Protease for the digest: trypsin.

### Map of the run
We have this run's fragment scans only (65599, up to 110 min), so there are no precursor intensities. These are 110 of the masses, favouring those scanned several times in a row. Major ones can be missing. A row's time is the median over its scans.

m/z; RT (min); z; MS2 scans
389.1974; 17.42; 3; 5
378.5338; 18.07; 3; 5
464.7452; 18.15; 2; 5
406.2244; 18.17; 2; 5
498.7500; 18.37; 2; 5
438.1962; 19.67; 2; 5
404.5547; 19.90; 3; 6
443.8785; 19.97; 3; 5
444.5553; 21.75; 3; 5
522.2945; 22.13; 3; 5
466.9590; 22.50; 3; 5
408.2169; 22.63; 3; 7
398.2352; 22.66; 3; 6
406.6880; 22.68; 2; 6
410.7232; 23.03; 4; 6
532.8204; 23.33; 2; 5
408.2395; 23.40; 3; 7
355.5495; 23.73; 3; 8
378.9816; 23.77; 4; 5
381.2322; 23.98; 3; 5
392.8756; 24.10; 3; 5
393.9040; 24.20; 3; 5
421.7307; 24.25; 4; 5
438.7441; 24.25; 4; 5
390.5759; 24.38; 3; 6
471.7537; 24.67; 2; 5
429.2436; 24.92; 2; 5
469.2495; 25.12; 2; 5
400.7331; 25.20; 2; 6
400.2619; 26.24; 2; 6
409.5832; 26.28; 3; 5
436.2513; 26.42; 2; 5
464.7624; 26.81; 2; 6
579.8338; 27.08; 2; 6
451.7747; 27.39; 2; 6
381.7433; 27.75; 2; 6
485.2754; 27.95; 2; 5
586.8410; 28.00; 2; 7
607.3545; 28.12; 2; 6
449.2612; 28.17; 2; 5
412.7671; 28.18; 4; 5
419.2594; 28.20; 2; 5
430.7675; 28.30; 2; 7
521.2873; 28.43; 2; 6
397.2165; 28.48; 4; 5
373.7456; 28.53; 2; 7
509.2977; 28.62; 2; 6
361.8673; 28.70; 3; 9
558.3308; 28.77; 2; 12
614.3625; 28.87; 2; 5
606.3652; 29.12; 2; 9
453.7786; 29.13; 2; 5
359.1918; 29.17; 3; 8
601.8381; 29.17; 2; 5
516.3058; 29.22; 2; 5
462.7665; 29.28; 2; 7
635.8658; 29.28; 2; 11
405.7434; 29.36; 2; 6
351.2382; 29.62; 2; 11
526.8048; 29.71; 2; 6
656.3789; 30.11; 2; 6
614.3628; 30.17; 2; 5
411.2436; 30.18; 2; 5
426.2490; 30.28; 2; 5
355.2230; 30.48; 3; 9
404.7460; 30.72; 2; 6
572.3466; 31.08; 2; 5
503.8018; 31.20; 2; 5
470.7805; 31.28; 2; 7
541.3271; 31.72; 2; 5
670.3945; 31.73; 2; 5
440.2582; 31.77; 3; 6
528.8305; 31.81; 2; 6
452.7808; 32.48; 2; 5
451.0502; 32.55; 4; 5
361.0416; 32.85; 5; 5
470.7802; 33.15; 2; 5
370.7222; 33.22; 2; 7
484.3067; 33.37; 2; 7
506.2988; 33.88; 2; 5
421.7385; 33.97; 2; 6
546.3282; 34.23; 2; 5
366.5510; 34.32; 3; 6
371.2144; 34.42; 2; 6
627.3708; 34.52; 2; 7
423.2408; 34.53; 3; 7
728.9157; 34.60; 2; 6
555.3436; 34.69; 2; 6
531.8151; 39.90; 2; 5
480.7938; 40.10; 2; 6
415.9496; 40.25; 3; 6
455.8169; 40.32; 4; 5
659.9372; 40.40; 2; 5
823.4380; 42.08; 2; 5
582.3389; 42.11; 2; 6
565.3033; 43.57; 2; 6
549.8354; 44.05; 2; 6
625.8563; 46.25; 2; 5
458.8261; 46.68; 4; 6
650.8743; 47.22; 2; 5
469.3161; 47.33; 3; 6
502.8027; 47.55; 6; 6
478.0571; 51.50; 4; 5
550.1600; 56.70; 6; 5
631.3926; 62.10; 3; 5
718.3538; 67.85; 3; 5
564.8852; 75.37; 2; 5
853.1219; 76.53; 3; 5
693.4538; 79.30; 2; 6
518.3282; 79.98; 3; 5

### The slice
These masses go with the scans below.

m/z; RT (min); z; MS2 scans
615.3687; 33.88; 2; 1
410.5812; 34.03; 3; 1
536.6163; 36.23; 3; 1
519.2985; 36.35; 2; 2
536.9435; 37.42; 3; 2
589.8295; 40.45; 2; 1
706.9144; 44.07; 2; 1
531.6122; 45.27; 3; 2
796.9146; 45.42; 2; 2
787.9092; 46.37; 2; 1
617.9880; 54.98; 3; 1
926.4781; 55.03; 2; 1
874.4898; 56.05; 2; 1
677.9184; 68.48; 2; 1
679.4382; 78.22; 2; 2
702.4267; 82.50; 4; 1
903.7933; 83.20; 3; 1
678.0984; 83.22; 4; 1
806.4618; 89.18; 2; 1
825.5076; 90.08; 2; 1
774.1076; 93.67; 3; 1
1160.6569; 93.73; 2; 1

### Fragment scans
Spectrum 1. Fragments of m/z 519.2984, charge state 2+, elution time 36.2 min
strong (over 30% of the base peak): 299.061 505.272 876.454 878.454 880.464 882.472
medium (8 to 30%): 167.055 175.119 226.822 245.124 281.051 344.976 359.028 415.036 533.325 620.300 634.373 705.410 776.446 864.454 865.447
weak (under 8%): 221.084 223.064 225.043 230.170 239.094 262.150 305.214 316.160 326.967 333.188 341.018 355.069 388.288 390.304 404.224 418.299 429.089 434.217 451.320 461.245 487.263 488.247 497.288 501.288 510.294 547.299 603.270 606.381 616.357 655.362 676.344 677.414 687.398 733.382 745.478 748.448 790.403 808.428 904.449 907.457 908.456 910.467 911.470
Ions assigned:
- 175.119: y1 +R
- 262.150: y2 +S
- 333.188: y3 +A
- 404.224: y4 +A
- 505.272: y5 +T
- 620.300: y6 +D
- 418.299: b1 +(+304.21)-L
- 533.325: b2 +D
- 634.373: b3 +T
- 705.410: b4 +A
- 776.446: b5 +A
- 245.124: y2-17
- 316.160: y3-17
- 487.263: y5-18
- 488.247: y5-17
- 603.270: y6-17
- 616.357: b3-18
- 687.398: b4-18
- 390.304: a1
- 606.381: a3
- 677.414: a4
- 748.448: a5
- 510.294: p-18(2+)
- 305.214: tag ion
Putative peptide: (+304.21)-LDTAASR [99%]

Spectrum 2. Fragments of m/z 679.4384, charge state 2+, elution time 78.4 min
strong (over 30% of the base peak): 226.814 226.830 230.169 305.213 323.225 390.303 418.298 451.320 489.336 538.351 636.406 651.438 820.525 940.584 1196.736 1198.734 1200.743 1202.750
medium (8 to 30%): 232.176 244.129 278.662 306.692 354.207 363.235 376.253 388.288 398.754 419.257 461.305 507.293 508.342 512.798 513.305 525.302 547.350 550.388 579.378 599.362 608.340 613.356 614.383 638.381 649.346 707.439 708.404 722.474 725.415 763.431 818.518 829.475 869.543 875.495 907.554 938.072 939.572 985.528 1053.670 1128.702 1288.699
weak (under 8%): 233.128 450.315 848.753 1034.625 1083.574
Ions assigned:
- 451.320: y1 +K(+304.21)
- 538.351: y2 +S
- 651.438: y3 +L
- 722.474: y4 +A
- 869.543: y5 +F
- 940.584: y6 +A
- 418.298: b1 +(+304.21)-L
- 489.336: b2 +A
- 636.406: b3 +F
- 707.439: b4 +A
- 820.525: b5 +L
- 907.554: b6 +S
- 390.303: a1
- 305.213: tag ion
Putative peptide: (+304.21)-LAFALSK(+304.21) [98%]

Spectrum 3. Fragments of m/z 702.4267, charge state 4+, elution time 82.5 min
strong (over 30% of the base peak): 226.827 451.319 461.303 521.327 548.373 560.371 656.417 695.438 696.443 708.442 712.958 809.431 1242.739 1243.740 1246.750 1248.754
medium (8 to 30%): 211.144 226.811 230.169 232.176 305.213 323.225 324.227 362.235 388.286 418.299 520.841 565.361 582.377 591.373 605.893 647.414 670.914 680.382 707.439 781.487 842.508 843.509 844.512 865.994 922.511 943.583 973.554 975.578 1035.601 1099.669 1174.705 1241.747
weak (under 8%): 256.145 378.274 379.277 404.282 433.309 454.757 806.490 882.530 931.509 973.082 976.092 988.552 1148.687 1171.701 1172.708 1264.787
Ions assigned:
- 451.319: y1 +K(+304.21)
- 565.361: y2 +N
- 680.382: y3 +D
- 809.431: y4 +E
- 922.511: y5 +L
- 1035.601: y6 +L
- 1148.687: y7 +L
- 520.841: b4(2+)
- 605.893: b6(2+) +IG
- 656.417: b7(2+) +T
- 712.958: b8(2+) +L
- 781.487: b9(2+) +H
- 521.327: b9(3+)
- 591.373: b11(3+) +PL
- 433.309: y1-18
- 647.414: b7-18(2+)
- 324.227: PLL internal
- 305.213: tag ion
Putative peptide: (+304.21)-K(+304.21)VGFIGTLHPLLLEDNK(+304.21) [90%]
Probably mixed in: (+304.21)-GVVFPFK(+304.21)/2 at m/z 701.44, with b2 461.303, b3 560.371, y3 695.438, b4 707.439, y4 842.508

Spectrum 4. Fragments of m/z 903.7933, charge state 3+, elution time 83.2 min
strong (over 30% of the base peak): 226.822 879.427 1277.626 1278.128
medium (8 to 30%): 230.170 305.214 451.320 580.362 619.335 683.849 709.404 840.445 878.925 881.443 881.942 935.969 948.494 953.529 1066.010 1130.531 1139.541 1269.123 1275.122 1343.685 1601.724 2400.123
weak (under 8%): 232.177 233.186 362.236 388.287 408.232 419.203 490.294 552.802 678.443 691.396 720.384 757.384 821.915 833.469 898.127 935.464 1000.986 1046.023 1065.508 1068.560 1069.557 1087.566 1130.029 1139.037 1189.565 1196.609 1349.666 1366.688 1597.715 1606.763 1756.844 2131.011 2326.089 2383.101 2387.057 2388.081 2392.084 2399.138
Ions assigned:
- 451.320: y1 +K(+304.21)
- 580.362: y2 +E
- 709.404: y3 +E
- 840.445: y4 +M
- 953.529: y5 +L
- 1068.560: y6 +D
- 1196.609: y7 +Q
- 1343.685: y8 +F
- 881.443: y11(2+) +RFD
- 1046.023: y14(2+) +TLD
- 362.236: b1 +(+304.21)-G
- 490.294: b2 +Q
- 619.335: b3 +E
- 720.384: b4 +T
- 833.469: b5 +L
- 948.494: b6 +D
- 552.802: b7(2+) +R
- 1366.688: b9 +FD
- 683.849: b9(2+)
- 757.384: b10(2+) +F
- 1756.844: b12 +QD
- 878.925: b12(2+)
- 935.464: b13(2+) +L
- 1000.986: b14(2+) +M
- 1065.508: b15(2+) +E
- 1130.029: b16(2+) +E
- 691.396: y3-18
- 1087.566: b7-17
- 1349.666: b9-17
- 419.203: DRF internal
- 305.214: tag ion
- 879.427: b12(2+) 13C
- 881.942: y11(2+) 13C
- 935.969: b13(2+) 13C
- 1066.010: b15(2+) 13C
- 1069.557: y6 13C
- 1130.531: b16(2+) 13C
Putative peptide: (+304.21)-GQETLDRFDFQDLMEEK(+304.21) [99%]

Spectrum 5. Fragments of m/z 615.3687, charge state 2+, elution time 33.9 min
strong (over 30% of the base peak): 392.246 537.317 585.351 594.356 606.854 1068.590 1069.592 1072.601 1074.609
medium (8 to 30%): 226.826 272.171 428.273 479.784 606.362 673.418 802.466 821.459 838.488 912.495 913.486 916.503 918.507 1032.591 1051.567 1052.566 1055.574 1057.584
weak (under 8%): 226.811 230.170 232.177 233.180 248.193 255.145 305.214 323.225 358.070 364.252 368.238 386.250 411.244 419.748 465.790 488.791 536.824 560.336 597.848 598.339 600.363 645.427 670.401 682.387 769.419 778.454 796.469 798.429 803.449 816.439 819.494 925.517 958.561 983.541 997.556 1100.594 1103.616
Ions assigned:
- 272.171: y2 +PR
- 428.273: y3 +R
- 670.401: y5 +LE
- 838.488: y7 +PA
- 419.748: y7(2+)
- 392.246: b1 +(+304.21)-S
- 560.336: b3 +PA
- 673.418: b4 +L
- 802.466: b5 +E
- 958.561: b6 +R
- 479.784: b6(2+)
- 255.145: y2-17
- 411.244: y3-17
- 821.459: y7-17
- 364.252: a1
- 645.427: a4
- 606.362: p-18(2+)
- 606.854: p-17(2+)
- 305.214: tag ion
Putative peptide: (+304.21)-SPALERPR [95%]

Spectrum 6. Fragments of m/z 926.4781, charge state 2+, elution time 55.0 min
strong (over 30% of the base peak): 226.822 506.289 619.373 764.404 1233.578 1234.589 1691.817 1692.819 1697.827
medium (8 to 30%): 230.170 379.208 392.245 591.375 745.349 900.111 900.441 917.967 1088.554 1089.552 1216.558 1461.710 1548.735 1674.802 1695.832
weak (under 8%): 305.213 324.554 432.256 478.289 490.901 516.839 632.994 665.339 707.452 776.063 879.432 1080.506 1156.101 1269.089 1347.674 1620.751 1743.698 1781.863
Ions assigned:
- 379.208: y3 +GFR
- 764.404: y7
- 879.432: y8 +D
- 1233.578: y12
- 392.245: b1 +(+304.21)-S
- 506.289: b2 +N
- 619.373: b3 +L
- 1088.554: b8
- 1216.558: y12-17
- 591.375: a3
- 917.967: p-17(2+)
- 305.213: tag ion
Putative peptide: (+304.21)-SNLPGAEDQGTVGFR [90%]

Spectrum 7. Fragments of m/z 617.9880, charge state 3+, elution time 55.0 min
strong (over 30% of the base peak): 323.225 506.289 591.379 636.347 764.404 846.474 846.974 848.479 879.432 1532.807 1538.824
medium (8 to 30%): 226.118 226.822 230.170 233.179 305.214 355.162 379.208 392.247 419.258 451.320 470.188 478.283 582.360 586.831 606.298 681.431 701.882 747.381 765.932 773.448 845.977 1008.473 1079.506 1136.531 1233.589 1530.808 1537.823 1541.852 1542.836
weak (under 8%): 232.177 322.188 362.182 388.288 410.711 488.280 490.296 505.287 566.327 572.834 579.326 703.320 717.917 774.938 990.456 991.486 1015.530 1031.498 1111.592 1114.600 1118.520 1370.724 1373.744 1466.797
Same neutral mass as scan 6, in a different charge state and at about the same time. Shared peaks include scan 6's b1, b2, y3, y7, y8 and y12.
Ions assigned:
- 322.188: y2 +FR
- 379.208: y3 +G
- 478.283: y4 +V
- 579.326: y5 +T
- 636.347: y6 +G
- 764.404: y7 +Q
- 879.432: y8 +D
- 1008.473: y9 +E
- 1079.506: y10 +A
- 1136.531: y11 +G
- 1233.589: y12 +P
- 392.247: b1 +(+304.21)-S
- 506.289: b2 +N
- 773.448: b5 +LPG
- 362.182: y3-17
- 747.381: y7-17
- 990.456: y9-18
- 1118.520: y11-18
- 488.280: b2-18
- 591.379: a3
- 226.118: PGA internal
- 355.162: PGAE internal
- 470.188: PGAED internal
- 305.214: tag ion
Putative peptide: (+304.21)-SNLPGAEDQGTVGFR [99%]

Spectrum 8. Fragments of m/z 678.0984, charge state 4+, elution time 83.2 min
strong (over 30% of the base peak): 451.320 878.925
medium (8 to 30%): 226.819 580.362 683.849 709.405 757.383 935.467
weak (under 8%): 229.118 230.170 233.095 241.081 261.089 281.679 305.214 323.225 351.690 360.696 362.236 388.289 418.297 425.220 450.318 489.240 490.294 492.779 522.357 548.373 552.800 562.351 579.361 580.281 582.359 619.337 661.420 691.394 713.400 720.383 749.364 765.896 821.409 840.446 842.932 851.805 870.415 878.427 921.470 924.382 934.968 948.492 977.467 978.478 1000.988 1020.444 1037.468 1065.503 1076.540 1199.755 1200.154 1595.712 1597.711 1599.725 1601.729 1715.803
The same neutral mass as scan 4, at another charge and at about the same time. Shared peaks include that scan's b12(2+), b13(2+), b14(2+), b15(2+), y1, y2, y3 and y4.
Ions assigned:
- 451.320: y1 +K(+304.21)
- 580.362: y2 +E
- 709.405: y3 +E
- 840.446: y4 +M
- 362.236: b1 +(+304.21)-G
- 490.294: b2 +Q
- 619.337: b3 +E
- 720.383: b4 +T
- 948.492: b6 +LD
- 552.800: b7(2+) +R
- 683.849: b9(2+) +FD
- 757.383: b10(2+) +F
- 821.409: b11(2+) +Q
- 878.925: b12(2+) +D
- 935.467: b13(2+) +L
- 1000.988: b14(2+) +M
- 1065.503: b15(2+) +E
- 562.351: y2-18
- 281.679: y2-18(2+)
- 691.394: y3-18
- 870.415: b12-17(2+)
- 229.118: LD internal
- 233.095: ME-28 internal
- 261.089: ME internal
- 305.214: tag ion
Putative peptide: (+304.21)-GQETLDRFDFQDLMEEK(+304.21) [99%]

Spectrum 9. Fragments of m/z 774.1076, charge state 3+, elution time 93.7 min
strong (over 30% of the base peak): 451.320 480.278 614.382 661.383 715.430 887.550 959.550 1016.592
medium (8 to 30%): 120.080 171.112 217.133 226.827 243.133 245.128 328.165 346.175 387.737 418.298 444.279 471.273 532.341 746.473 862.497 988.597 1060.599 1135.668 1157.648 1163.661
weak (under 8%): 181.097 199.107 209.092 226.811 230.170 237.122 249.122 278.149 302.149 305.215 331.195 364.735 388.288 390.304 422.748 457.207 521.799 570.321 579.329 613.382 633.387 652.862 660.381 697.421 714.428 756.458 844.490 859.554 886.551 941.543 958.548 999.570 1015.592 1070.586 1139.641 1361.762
Ions assigned:
- 451.320: y1 +K(+304.21)
- 614.382: y2 +Y
- 715.430: y3 +T
- 862.497: y4 +F
- 959.550: y5 +P
- 480.278: y5(2+)
- 1060.599: y6 +T
- 1157.648: y7 +P
- 579.329: y7(2+)
- 652.862: y8(2+) +F
- 418.298: b1 +(+304.21)-L
- 532.341: b2 +N
- 661.383: b3 +E
- 887.550: b5 +LL
- 1016.592: b6 +E
- 1163.661: b7 +F
- 1361.762: b9 +PT
- 697.421: y3-18
- 844.490: y4-18
- 422.748: y4-18(2+)
- 941.543: y5-18
- 471.273: y5-18(2+)
- 521.799: y6-18(2+)
- 1139.641: y7-18
- 570.321: y7-18(2+)
- 756.458: b4-18
- 999.570: b6-17
- 390.304: a1
- 633.387: a3
- 859.554: a5
- 988.597: a6
- 1135.668: a7
- 171.112: PT-28 internal
- 181.097: PT-18 internal
- 199.107: PT internal
- 217.133: FP-28 internal
- 243.133: EL internal
- 245.128: FP internal
- 249.122: FT internal
- 328.165: FPT-18 internal
- 346.175: FPT internal
- 120.080: imm(F)
- 305.215: tag ion
Putative peptide: (+304.21)-LNELLEFPTPFTYK(+304.21) [99%]

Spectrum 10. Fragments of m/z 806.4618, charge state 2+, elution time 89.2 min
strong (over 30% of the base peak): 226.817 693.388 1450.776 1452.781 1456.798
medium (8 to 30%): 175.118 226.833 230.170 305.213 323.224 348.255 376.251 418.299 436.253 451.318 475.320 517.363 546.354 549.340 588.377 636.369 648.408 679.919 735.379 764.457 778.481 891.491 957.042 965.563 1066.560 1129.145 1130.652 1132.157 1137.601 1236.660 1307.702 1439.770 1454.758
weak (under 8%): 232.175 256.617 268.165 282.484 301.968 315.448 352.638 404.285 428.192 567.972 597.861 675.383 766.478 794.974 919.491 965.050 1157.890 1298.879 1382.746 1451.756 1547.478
Ions assigned:
- 175.118: y1 +R
- 735.379: y6
- 919.491: y8 +AL
- 1066.560: y9 +F
- 1137.601: y10 +A
- 1236.660: y11 +V
- 376.251: b1 +(+304.21)-A
- 475.320: b2 +V
- 546.354: b3 +A
- 764.457: b5 +FA
- 348.255: a1
- 305.213: tag ion
Putative peptide: (+304.21)-AVAFALFGLQDR [99%]

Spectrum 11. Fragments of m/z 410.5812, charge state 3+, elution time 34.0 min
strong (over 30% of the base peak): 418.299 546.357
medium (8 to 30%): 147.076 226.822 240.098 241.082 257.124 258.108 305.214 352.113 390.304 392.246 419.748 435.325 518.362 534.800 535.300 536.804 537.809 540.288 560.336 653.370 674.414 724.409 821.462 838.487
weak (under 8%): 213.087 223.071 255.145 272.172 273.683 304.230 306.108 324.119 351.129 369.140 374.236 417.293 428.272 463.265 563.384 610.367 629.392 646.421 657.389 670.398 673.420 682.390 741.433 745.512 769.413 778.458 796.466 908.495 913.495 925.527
Same neutral mass as scan 5, at another charge and at about the same time. The peaks in common include that scan's b1, b3, b4, y2, y3, y5, y7 and y7(2+).
Ions assigned:
- 272.172: y2 +PR
- 428.272: y3 +R
- 670.398: y5 +LE
- 741.433: y6 +A
- 838.487: y7 +P
- 419.748: y7(2+)
- 392.246: b1 +(+304.21)-S
- 560.336: b3 +PA
- 673.420: b4 +L
- 255.145: y2-17
- 540.288: y4-17
- 653.370: y5-17
- 724.409: y6-17
- 821.462: y7-17
- 305.214: tag ion
Putative peptide: (+304.21)-SPALERPR [99%]

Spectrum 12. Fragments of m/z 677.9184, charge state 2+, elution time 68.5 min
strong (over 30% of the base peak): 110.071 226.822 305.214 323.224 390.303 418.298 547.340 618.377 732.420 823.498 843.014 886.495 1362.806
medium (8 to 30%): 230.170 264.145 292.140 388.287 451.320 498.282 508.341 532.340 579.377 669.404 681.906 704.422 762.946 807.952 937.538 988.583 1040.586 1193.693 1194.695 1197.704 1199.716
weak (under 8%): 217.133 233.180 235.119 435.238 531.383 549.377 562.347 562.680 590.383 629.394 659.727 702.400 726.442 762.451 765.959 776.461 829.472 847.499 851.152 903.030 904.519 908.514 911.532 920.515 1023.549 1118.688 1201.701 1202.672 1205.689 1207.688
Ions assigned:
- 451.320: y1 +K(+304.21)
- 508.341: y2 +G
- 579.377: y3 +A
- 726.442: y4 +F
- 823.498: y5 +P
- 937.538: y6 +N
- 418.298: b1 +(+304.21)-I
- 532.340: b2 +N
- 629.394: b3 +P
- 776.461: b4 +F
- 847.499: b5 +A
- 904.519: b6 +G
- 562.347: y3-17
- 920.515: y6-17
- 390.303: a1
- 669.404: p-17(2+)
- 305.214: tag ion
Putative peptide: (+304.21)-INPFAGK(+304.21) [99%]

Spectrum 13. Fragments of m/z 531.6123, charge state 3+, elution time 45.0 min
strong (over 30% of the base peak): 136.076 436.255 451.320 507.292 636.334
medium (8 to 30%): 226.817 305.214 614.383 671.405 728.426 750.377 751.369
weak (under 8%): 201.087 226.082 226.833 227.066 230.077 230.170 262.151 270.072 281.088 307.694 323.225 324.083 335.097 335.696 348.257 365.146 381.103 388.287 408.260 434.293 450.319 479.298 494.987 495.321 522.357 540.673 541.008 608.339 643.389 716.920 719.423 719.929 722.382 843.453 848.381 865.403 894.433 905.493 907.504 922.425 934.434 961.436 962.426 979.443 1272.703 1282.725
Ions assigned:
- 451.320: y1 +K(+304.21)
- 614.383: y2 +Y
- 307.694: y2(2+)
- 671.405: y3 +G
- 728.426: y4 +G
- 843.453: y5 +N(+0.98)
- 436.255: b1 +(+304.21)-M
- 507.292: b2 +A
- 636.334: b3 +E
- 750.377: b4 +N
- 865.403: b5 +N(+0.98)
- 922.425: b6 +G
- 979.443: b7 +G
- 434.293: y1-17
- 848.381: b5-17
- 961.436: b7-18
- 962.426: b7-17
- 408.260: a1
- 479.298: a2
- 608.339: a3
- 722.382: a4
- 894.433: a6
- 201.087: AE internal
- 230.077: NN(+0.98) internal
- 136.076: imm(Y)
- 305.214: tag ion
Putative peptide: (+304.21)-MAENN(+0.98)GGYK(+304.21) [99%]

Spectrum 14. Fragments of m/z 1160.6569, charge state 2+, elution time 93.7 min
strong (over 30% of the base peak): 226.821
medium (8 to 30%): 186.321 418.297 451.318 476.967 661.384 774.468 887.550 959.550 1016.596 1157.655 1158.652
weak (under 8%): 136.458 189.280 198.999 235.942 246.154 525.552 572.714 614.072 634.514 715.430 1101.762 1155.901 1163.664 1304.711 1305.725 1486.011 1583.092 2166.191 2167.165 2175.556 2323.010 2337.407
The same neutral mass as scan 9, at another charge and at about the same time. Shared peaks include scan 9's b3, b5, b6, b7, y1, y3, y5 and y7.
Ions assigned:
- 451.318: y1 +K(+304.21)
- 715.430: y3 +TY
- 959.550: y5 +PF
- 1157.655: y7 +PT
- 1304.711: y8 +F
- 418.297: b1 +(+304.21)-L
- 661.384: b3 +NE
- 774.468: b4 +L
- 887.550: b5 +L
- 1016.596: b6 +E
- 1163.664: b7 +F
- 1158.652: y7 13C
- 1305.725: y8 13C
Putative peptide: (+304.21)-LNELLEFPTPFTYK(+304.21) [99%]

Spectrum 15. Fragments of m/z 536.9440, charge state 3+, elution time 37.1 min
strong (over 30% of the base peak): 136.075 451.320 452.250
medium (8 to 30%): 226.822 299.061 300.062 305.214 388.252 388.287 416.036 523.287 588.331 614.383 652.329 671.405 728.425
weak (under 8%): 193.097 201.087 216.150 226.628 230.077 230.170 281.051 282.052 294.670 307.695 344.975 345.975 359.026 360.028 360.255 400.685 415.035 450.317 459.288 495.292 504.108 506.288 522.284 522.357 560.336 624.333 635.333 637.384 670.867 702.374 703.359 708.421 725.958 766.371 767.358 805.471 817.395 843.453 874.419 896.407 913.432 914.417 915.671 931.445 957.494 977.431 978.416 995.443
Relative to scan 13, this peptide measures about 16.00 Da heavier. The peaks in common include scan 13's y1, y2, y2(2+), y3, y4 and y5. Shifted by that mass: that scan's b1 to 452.250, b2 to 523.287, b3 to 652.329, b4 to 766.371, b7 to 995.443.
Ions assigned:
- 451.320: y1 +K(+304.21)
- 614.383: y2 +Y
- 307.695: y2(2+)
- 671.405: y3 +G
- 728.425: y4 +G
- 843.453: y5 +N(+0.98)
- 957.494: y6 +N
- 452.250: b1 +(+304.21)-M(+15.99)
- 523.287: b2 +A
- 652.329: b3 +E
- 766.371: b4 +N
- 995.443: b7 +N(+0.98)GG
- 459.288: b2-64
- 588.331: b3-64
- 702.374: b4-64
- 817.395: b5-64
- 874.419: b6-64
- 931.445: b7-64
- 977.431: b7-18
- 978.416: b7-17
- 495.292: a2
- 624.333: a3
- 201.087: AE internal
- 230.077: NN(+0.98) internal
- 136.075: imm(Y)
- 305.214: tag ion
Putative peptide: (+304.21)-M(+15.99)AENN(+0.98)GGYK(+304.21) [99%]

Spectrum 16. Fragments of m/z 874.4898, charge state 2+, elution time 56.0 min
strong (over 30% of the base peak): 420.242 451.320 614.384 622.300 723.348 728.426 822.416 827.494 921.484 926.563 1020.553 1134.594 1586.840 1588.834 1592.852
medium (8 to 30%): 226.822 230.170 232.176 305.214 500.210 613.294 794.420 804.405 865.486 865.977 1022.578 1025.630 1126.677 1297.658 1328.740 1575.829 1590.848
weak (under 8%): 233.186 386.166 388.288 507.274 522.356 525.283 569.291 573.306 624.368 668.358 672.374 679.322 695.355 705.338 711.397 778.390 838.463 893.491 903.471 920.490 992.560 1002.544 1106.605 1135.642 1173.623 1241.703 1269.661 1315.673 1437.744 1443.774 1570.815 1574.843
Ions assigned:
- 451.320: y1 +K(+304.21)
- 614.384: y2 +Y
- 728.426: y3 +N
- 827.494: y4 +V
- 926.563: y5 +V
- 1025.630: y6 +V
- 1126.677: y7 +T
- 1241.703: y8 +D
- 1328.740: y9 +S
- 420.242: b1 +(+304.21)-D
- 507.274: b2 +S
- 622.300: b3 +D
- 723.348: b4 +T
- 822.416: b5 +V
- 921.484: b6 +V
- 1020.553: b7 +V
- 1134.594: b8 +N
- 1297.658: b9 +Y
- 711.397: y3-17
- 705.338: b4-18
- 804.405: b5-18
- 903.471: b6-18
- 1002.544: b7-18
- 695.355: a4
- 794.420: a5
- 893.491: a6
- 992.560: a7
- 1106.605: a8
- 1269.661: a9
- 865.486: p-18(2+)
- 865.977: p-17(2+)
- 305.214: tag ion
Putative peptide: (+304.21)-DSDTVVVNYK(+304.21) [99%]

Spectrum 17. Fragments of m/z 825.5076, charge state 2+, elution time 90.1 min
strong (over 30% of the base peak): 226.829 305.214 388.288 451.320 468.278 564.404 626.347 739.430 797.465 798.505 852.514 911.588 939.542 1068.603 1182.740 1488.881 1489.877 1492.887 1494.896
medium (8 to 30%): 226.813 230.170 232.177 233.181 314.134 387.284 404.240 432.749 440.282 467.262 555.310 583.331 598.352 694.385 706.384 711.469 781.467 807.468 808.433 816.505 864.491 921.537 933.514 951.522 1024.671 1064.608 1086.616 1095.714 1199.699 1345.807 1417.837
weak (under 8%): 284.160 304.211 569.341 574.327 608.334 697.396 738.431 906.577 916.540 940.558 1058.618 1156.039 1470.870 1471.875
Ions assigned:
- 451.320: y1 +K(+304.21)
- 564.404: y2 +L
- 711.469: y3 +F
- 798.505: y4 +S
- 911.588: y5 +I
- 1024.671: y6 +L
- 1095.714: y7 +A
- 1182.740: y8 +S
- 468.278: b1 +(+304.21)-Y
- 555.310: b2 +S
- 626.347: b3 +A
- 739.430: b4 +L
- 852.514: b5 +I
- 939.542: b6 +S
- 1086.616: b7 +F
- 1199.699: b8 +L
- 608.334: b3-18
- 921.537: b6-18
- 1068.603: b7-18
- 440.282: a1
- 598.352: a3
- 1058.618: a7
- 816.505: p-18(2+)
- 305.214: tag ion
Putative peptide: (+304.21)-YSALISFLK(+304.21) [99%]

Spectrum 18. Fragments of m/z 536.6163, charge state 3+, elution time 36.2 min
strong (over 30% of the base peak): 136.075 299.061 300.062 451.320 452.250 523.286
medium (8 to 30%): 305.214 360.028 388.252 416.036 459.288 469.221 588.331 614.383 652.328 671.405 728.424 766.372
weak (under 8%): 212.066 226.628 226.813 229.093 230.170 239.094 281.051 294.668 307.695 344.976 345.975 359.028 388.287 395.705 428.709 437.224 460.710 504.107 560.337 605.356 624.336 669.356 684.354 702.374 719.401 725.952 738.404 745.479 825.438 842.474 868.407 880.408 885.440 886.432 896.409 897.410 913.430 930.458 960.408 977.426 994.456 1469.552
Against scan 15, the neutral mass is about 0.98 Da lighter. Shared peaks include scan 15's b2, b3, b4, y1, y2, y2(2+), y3 and y4. Moved by the same mass: that scan's b7 to 994.456, y5 to 842.474.
Ions assigned:
- 451.320: y1 +K(+304.21)
- 614.383: y2 +Y
- 307.695: y2(2+)
- 671.405: y3 +G
- 728.424: y4 +G
- 842.474: y5 +N
- 452.250: b1 +(+304.21)-M(+15.99)
- 523.286: b2 +A
- 652.328: b3 +E
- 766.372: b4 +N
- 880.408: b5 +N
- 994.456: b7 +GG
- 825.438: y5-17
- 459.288: b2-64
- 588.331: b3-64
- 702.374: b4-64
- 930.458: b7-64
- 977.426: b7-17
- 624.336: a3
- 229.093: NN internal
- 136.075: imm(Y)
- 305.214: tag ion
Putative peptide: (+304.21)-M(+15.99)AENNGGYK(+304.21) [99%]

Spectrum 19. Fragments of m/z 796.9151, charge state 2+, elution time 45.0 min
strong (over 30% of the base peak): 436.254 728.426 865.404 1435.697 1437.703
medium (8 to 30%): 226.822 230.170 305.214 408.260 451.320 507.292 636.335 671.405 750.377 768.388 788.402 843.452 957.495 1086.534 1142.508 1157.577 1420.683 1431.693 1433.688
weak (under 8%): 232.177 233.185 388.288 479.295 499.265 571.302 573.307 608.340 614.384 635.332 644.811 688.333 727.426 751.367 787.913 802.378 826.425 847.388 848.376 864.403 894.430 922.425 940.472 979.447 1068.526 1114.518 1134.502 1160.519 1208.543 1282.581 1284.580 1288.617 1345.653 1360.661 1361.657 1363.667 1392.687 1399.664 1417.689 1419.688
The same neutral mass as scan 13, in a different charge state and at about the same time. The peaks in common include scan 13's b5, b6, b7, y1, y2, y3, y4 and y5.
Ions assigned:
- 451.320: y1 +K(+304.21)
- 614.384: y2 +Y
- 671.405: y3 +G
- 728.426: y4 +G
- 843.452: y5 +N(+0.98)
- 957.495: y6 +N
- 1086.534: y7 +E
- 1157.577: y8 +A
- 436.254: b1 +(+304.21)-M
- 507.292: b2 +A
- 636.335: b3 +E
- 750.377: b4 +N
- 865.404: b5 +N(+0.98)
- 922.425: b6 +G
- 979.447: b7 +G
- 1142.508: b8 +Y
- 826.425: y5-17
- 940.472: y6-17
- 1068.526: y7-18
- 847.388: b5-18
- 848.376: b5-17
- 408.260: a1
- 479.295: a2
- 608.340: a3
- 894.430: a6
- 1114.518: a8
- 787.913: p-18(2+)
- 788.402: p-17(2+)
- 305.214: tag ion
Putative peptide: (+304.21)-MAENN(+0.98)GGYK(+304.21) [99%]

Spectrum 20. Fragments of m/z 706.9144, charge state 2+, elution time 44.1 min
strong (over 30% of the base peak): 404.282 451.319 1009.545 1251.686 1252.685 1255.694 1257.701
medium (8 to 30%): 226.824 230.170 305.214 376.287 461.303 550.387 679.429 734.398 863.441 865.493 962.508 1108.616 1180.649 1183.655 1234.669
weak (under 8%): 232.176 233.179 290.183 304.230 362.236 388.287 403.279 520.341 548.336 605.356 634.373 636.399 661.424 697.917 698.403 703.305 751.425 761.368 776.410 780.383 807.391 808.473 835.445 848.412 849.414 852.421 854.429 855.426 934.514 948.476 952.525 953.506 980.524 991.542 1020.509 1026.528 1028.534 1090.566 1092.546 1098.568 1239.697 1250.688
Ions assigned:
- 451.319: y1 +K(+304.21)
- 550.387: y2 +V
- 679.429: y3 +E
- 808.473: y4 +E
- 865.493: y5 +G
- 952.525: y6 +S
- 1009.545: y7 +G
- 404.282: b1 +(+304.21)-V
- 461.303: b2 +G
- 548.336: b3 +S
- 605.356: b4 +G
- 734.398: b5 +E
- 863.441: b6 +E
- 962.508: b7 +V
- 661.424: y3-18
- 934.514: y6-18
- 991.542: y7-18
- 376.287: a1
- 520.341: a3
- 835.445: a6
- 698.403: p-17(2+)
- 305.214: tag ion
Putative peptide: (+304.21)-VGSGEEVK(+304.21) [99%]

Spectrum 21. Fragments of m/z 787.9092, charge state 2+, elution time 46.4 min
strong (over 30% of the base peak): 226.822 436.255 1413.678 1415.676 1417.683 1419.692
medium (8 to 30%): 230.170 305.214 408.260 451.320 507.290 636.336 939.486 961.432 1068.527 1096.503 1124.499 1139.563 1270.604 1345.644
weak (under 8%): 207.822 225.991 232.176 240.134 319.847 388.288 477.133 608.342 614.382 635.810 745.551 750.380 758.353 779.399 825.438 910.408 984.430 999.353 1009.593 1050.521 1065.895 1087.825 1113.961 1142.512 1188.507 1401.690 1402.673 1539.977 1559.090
Compared with scan 13, this peptide measures about 18.01 Da lighter. Recurring here: scan 13's b1, b2, b3, b4, y1 and y2. Moved by the same mass: that scan's b7 to 961.432, y5 to 825.438.
Ions assigned:
- 451.320: y1 +K(+304.21)
- 614.382: y2 +Y
- 825.438: y5 +N(-17.03)GG
- 939.486: y6 +N
- 1068.527: y7 +E
- 1139.563: y8 +A
- 436.255: b1 +(+304.21)-M
- 507.290: b2 +A
- 636.336: b3 +E
- 750.380: b4 +N
- 961.432: b7 +N(-17.03)GG
- 1124.499: b8 +Y
- 1050.521: y7-18
- 408.260: a1
- 608.342: a3
- 1096.503: a8
- 779.399: p-17(2+)
- 305.214: tag ion
Putative peptide: (+304.21)-MAENN(-17.03)GGYK(+304.21) [70%]

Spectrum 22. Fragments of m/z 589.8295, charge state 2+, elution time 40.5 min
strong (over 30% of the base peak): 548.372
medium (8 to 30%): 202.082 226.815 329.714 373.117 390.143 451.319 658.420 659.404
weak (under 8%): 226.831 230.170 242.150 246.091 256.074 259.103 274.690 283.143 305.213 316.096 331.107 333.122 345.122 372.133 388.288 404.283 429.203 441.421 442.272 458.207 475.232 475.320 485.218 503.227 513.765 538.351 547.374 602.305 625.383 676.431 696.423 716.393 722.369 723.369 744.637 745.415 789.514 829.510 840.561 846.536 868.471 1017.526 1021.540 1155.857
Ions assigned:
- 451.319: y1 +K(+304.21)
- 548.372: y2 +P
- 676.431: y3 +Q
- 789.514: y4 +I
- 846.536: y5 +G
- 202.082: b2 +SN
- 333.122: b3 +M
- 390.143: b4 +G
- 503.227: b5 +I
- 658.420: y3-18
- 659.404: y3-17
- 829.510: y5-17
- 316.096: b3-17
- 372.133: b4-18
- 373.117: b4-17
- 485.218: b5-18
- 475.232: a5
- 242.150: IQ internal
- 246.091: NM internal
- 305.213: tag ion
Putative peptide: SNMGIQPK(+304.21) [99%]

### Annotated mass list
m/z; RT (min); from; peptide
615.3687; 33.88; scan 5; (+304.21)-SPALERPR
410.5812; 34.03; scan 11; (+304.21)-SPALERPR
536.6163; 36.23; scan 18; (+304.21)-M(+15.99)AENNGGYK(+304.21)
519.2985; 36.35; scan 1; (+304.21)-LDTAASR
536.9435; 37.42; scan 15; (+304.21)-M(+15.99)AENN(+0.98)GGYK(+304.21)
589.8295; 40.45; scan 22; SNMGIQPK(+304.21)
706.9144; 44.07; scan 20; (+304.21)-VGSGEEVK(+304.21)
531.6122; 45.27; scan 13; (+304.21)-MAENN(+0.98)GGYK(+304.21)
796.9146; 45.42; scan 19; (+304.21)-MAENN(+0.98)GGYK(+304.21)
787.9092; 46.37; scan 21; (+304.21)-MAENN(-17.03)GGYK(+304.21) (uncertain)
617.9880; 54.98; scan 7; (+304.21)-SNLPGAEDQGTVGFR
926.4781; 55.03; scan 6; (+304.21)-SNLPGAEDQGTVGFR
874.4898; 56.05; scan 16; (+304.21)-DSDTVVVNYK(+304.21)
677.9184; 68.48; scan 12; (+304.21)-INPFAGK(+304.21)
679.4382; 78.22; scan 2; (+304.21)-LAFALSK(+304.21)
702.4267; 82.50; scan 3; (+304.21)-K(+304.21)VGFIGTLHPLLLEDNK(+304.21)
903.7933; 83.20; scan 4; (+304.21)-GQETLDRFDFQDLMEEK(+304.21)
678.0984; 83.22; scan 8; (+304.21)-GQETLDRFDFQDLMEEK(+304.21)
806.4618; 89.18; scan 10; (+304.21)-AVAFALFGLQDR
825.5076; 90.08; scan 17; (+304.21)-YSALISFLK(+304.21)
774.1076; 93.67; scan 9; (+304.21)-LNELLEFPTPFTYK(+304.21)
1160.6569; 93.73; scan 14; (+304.21)-LNELLEFPTPFTYK(+304.21)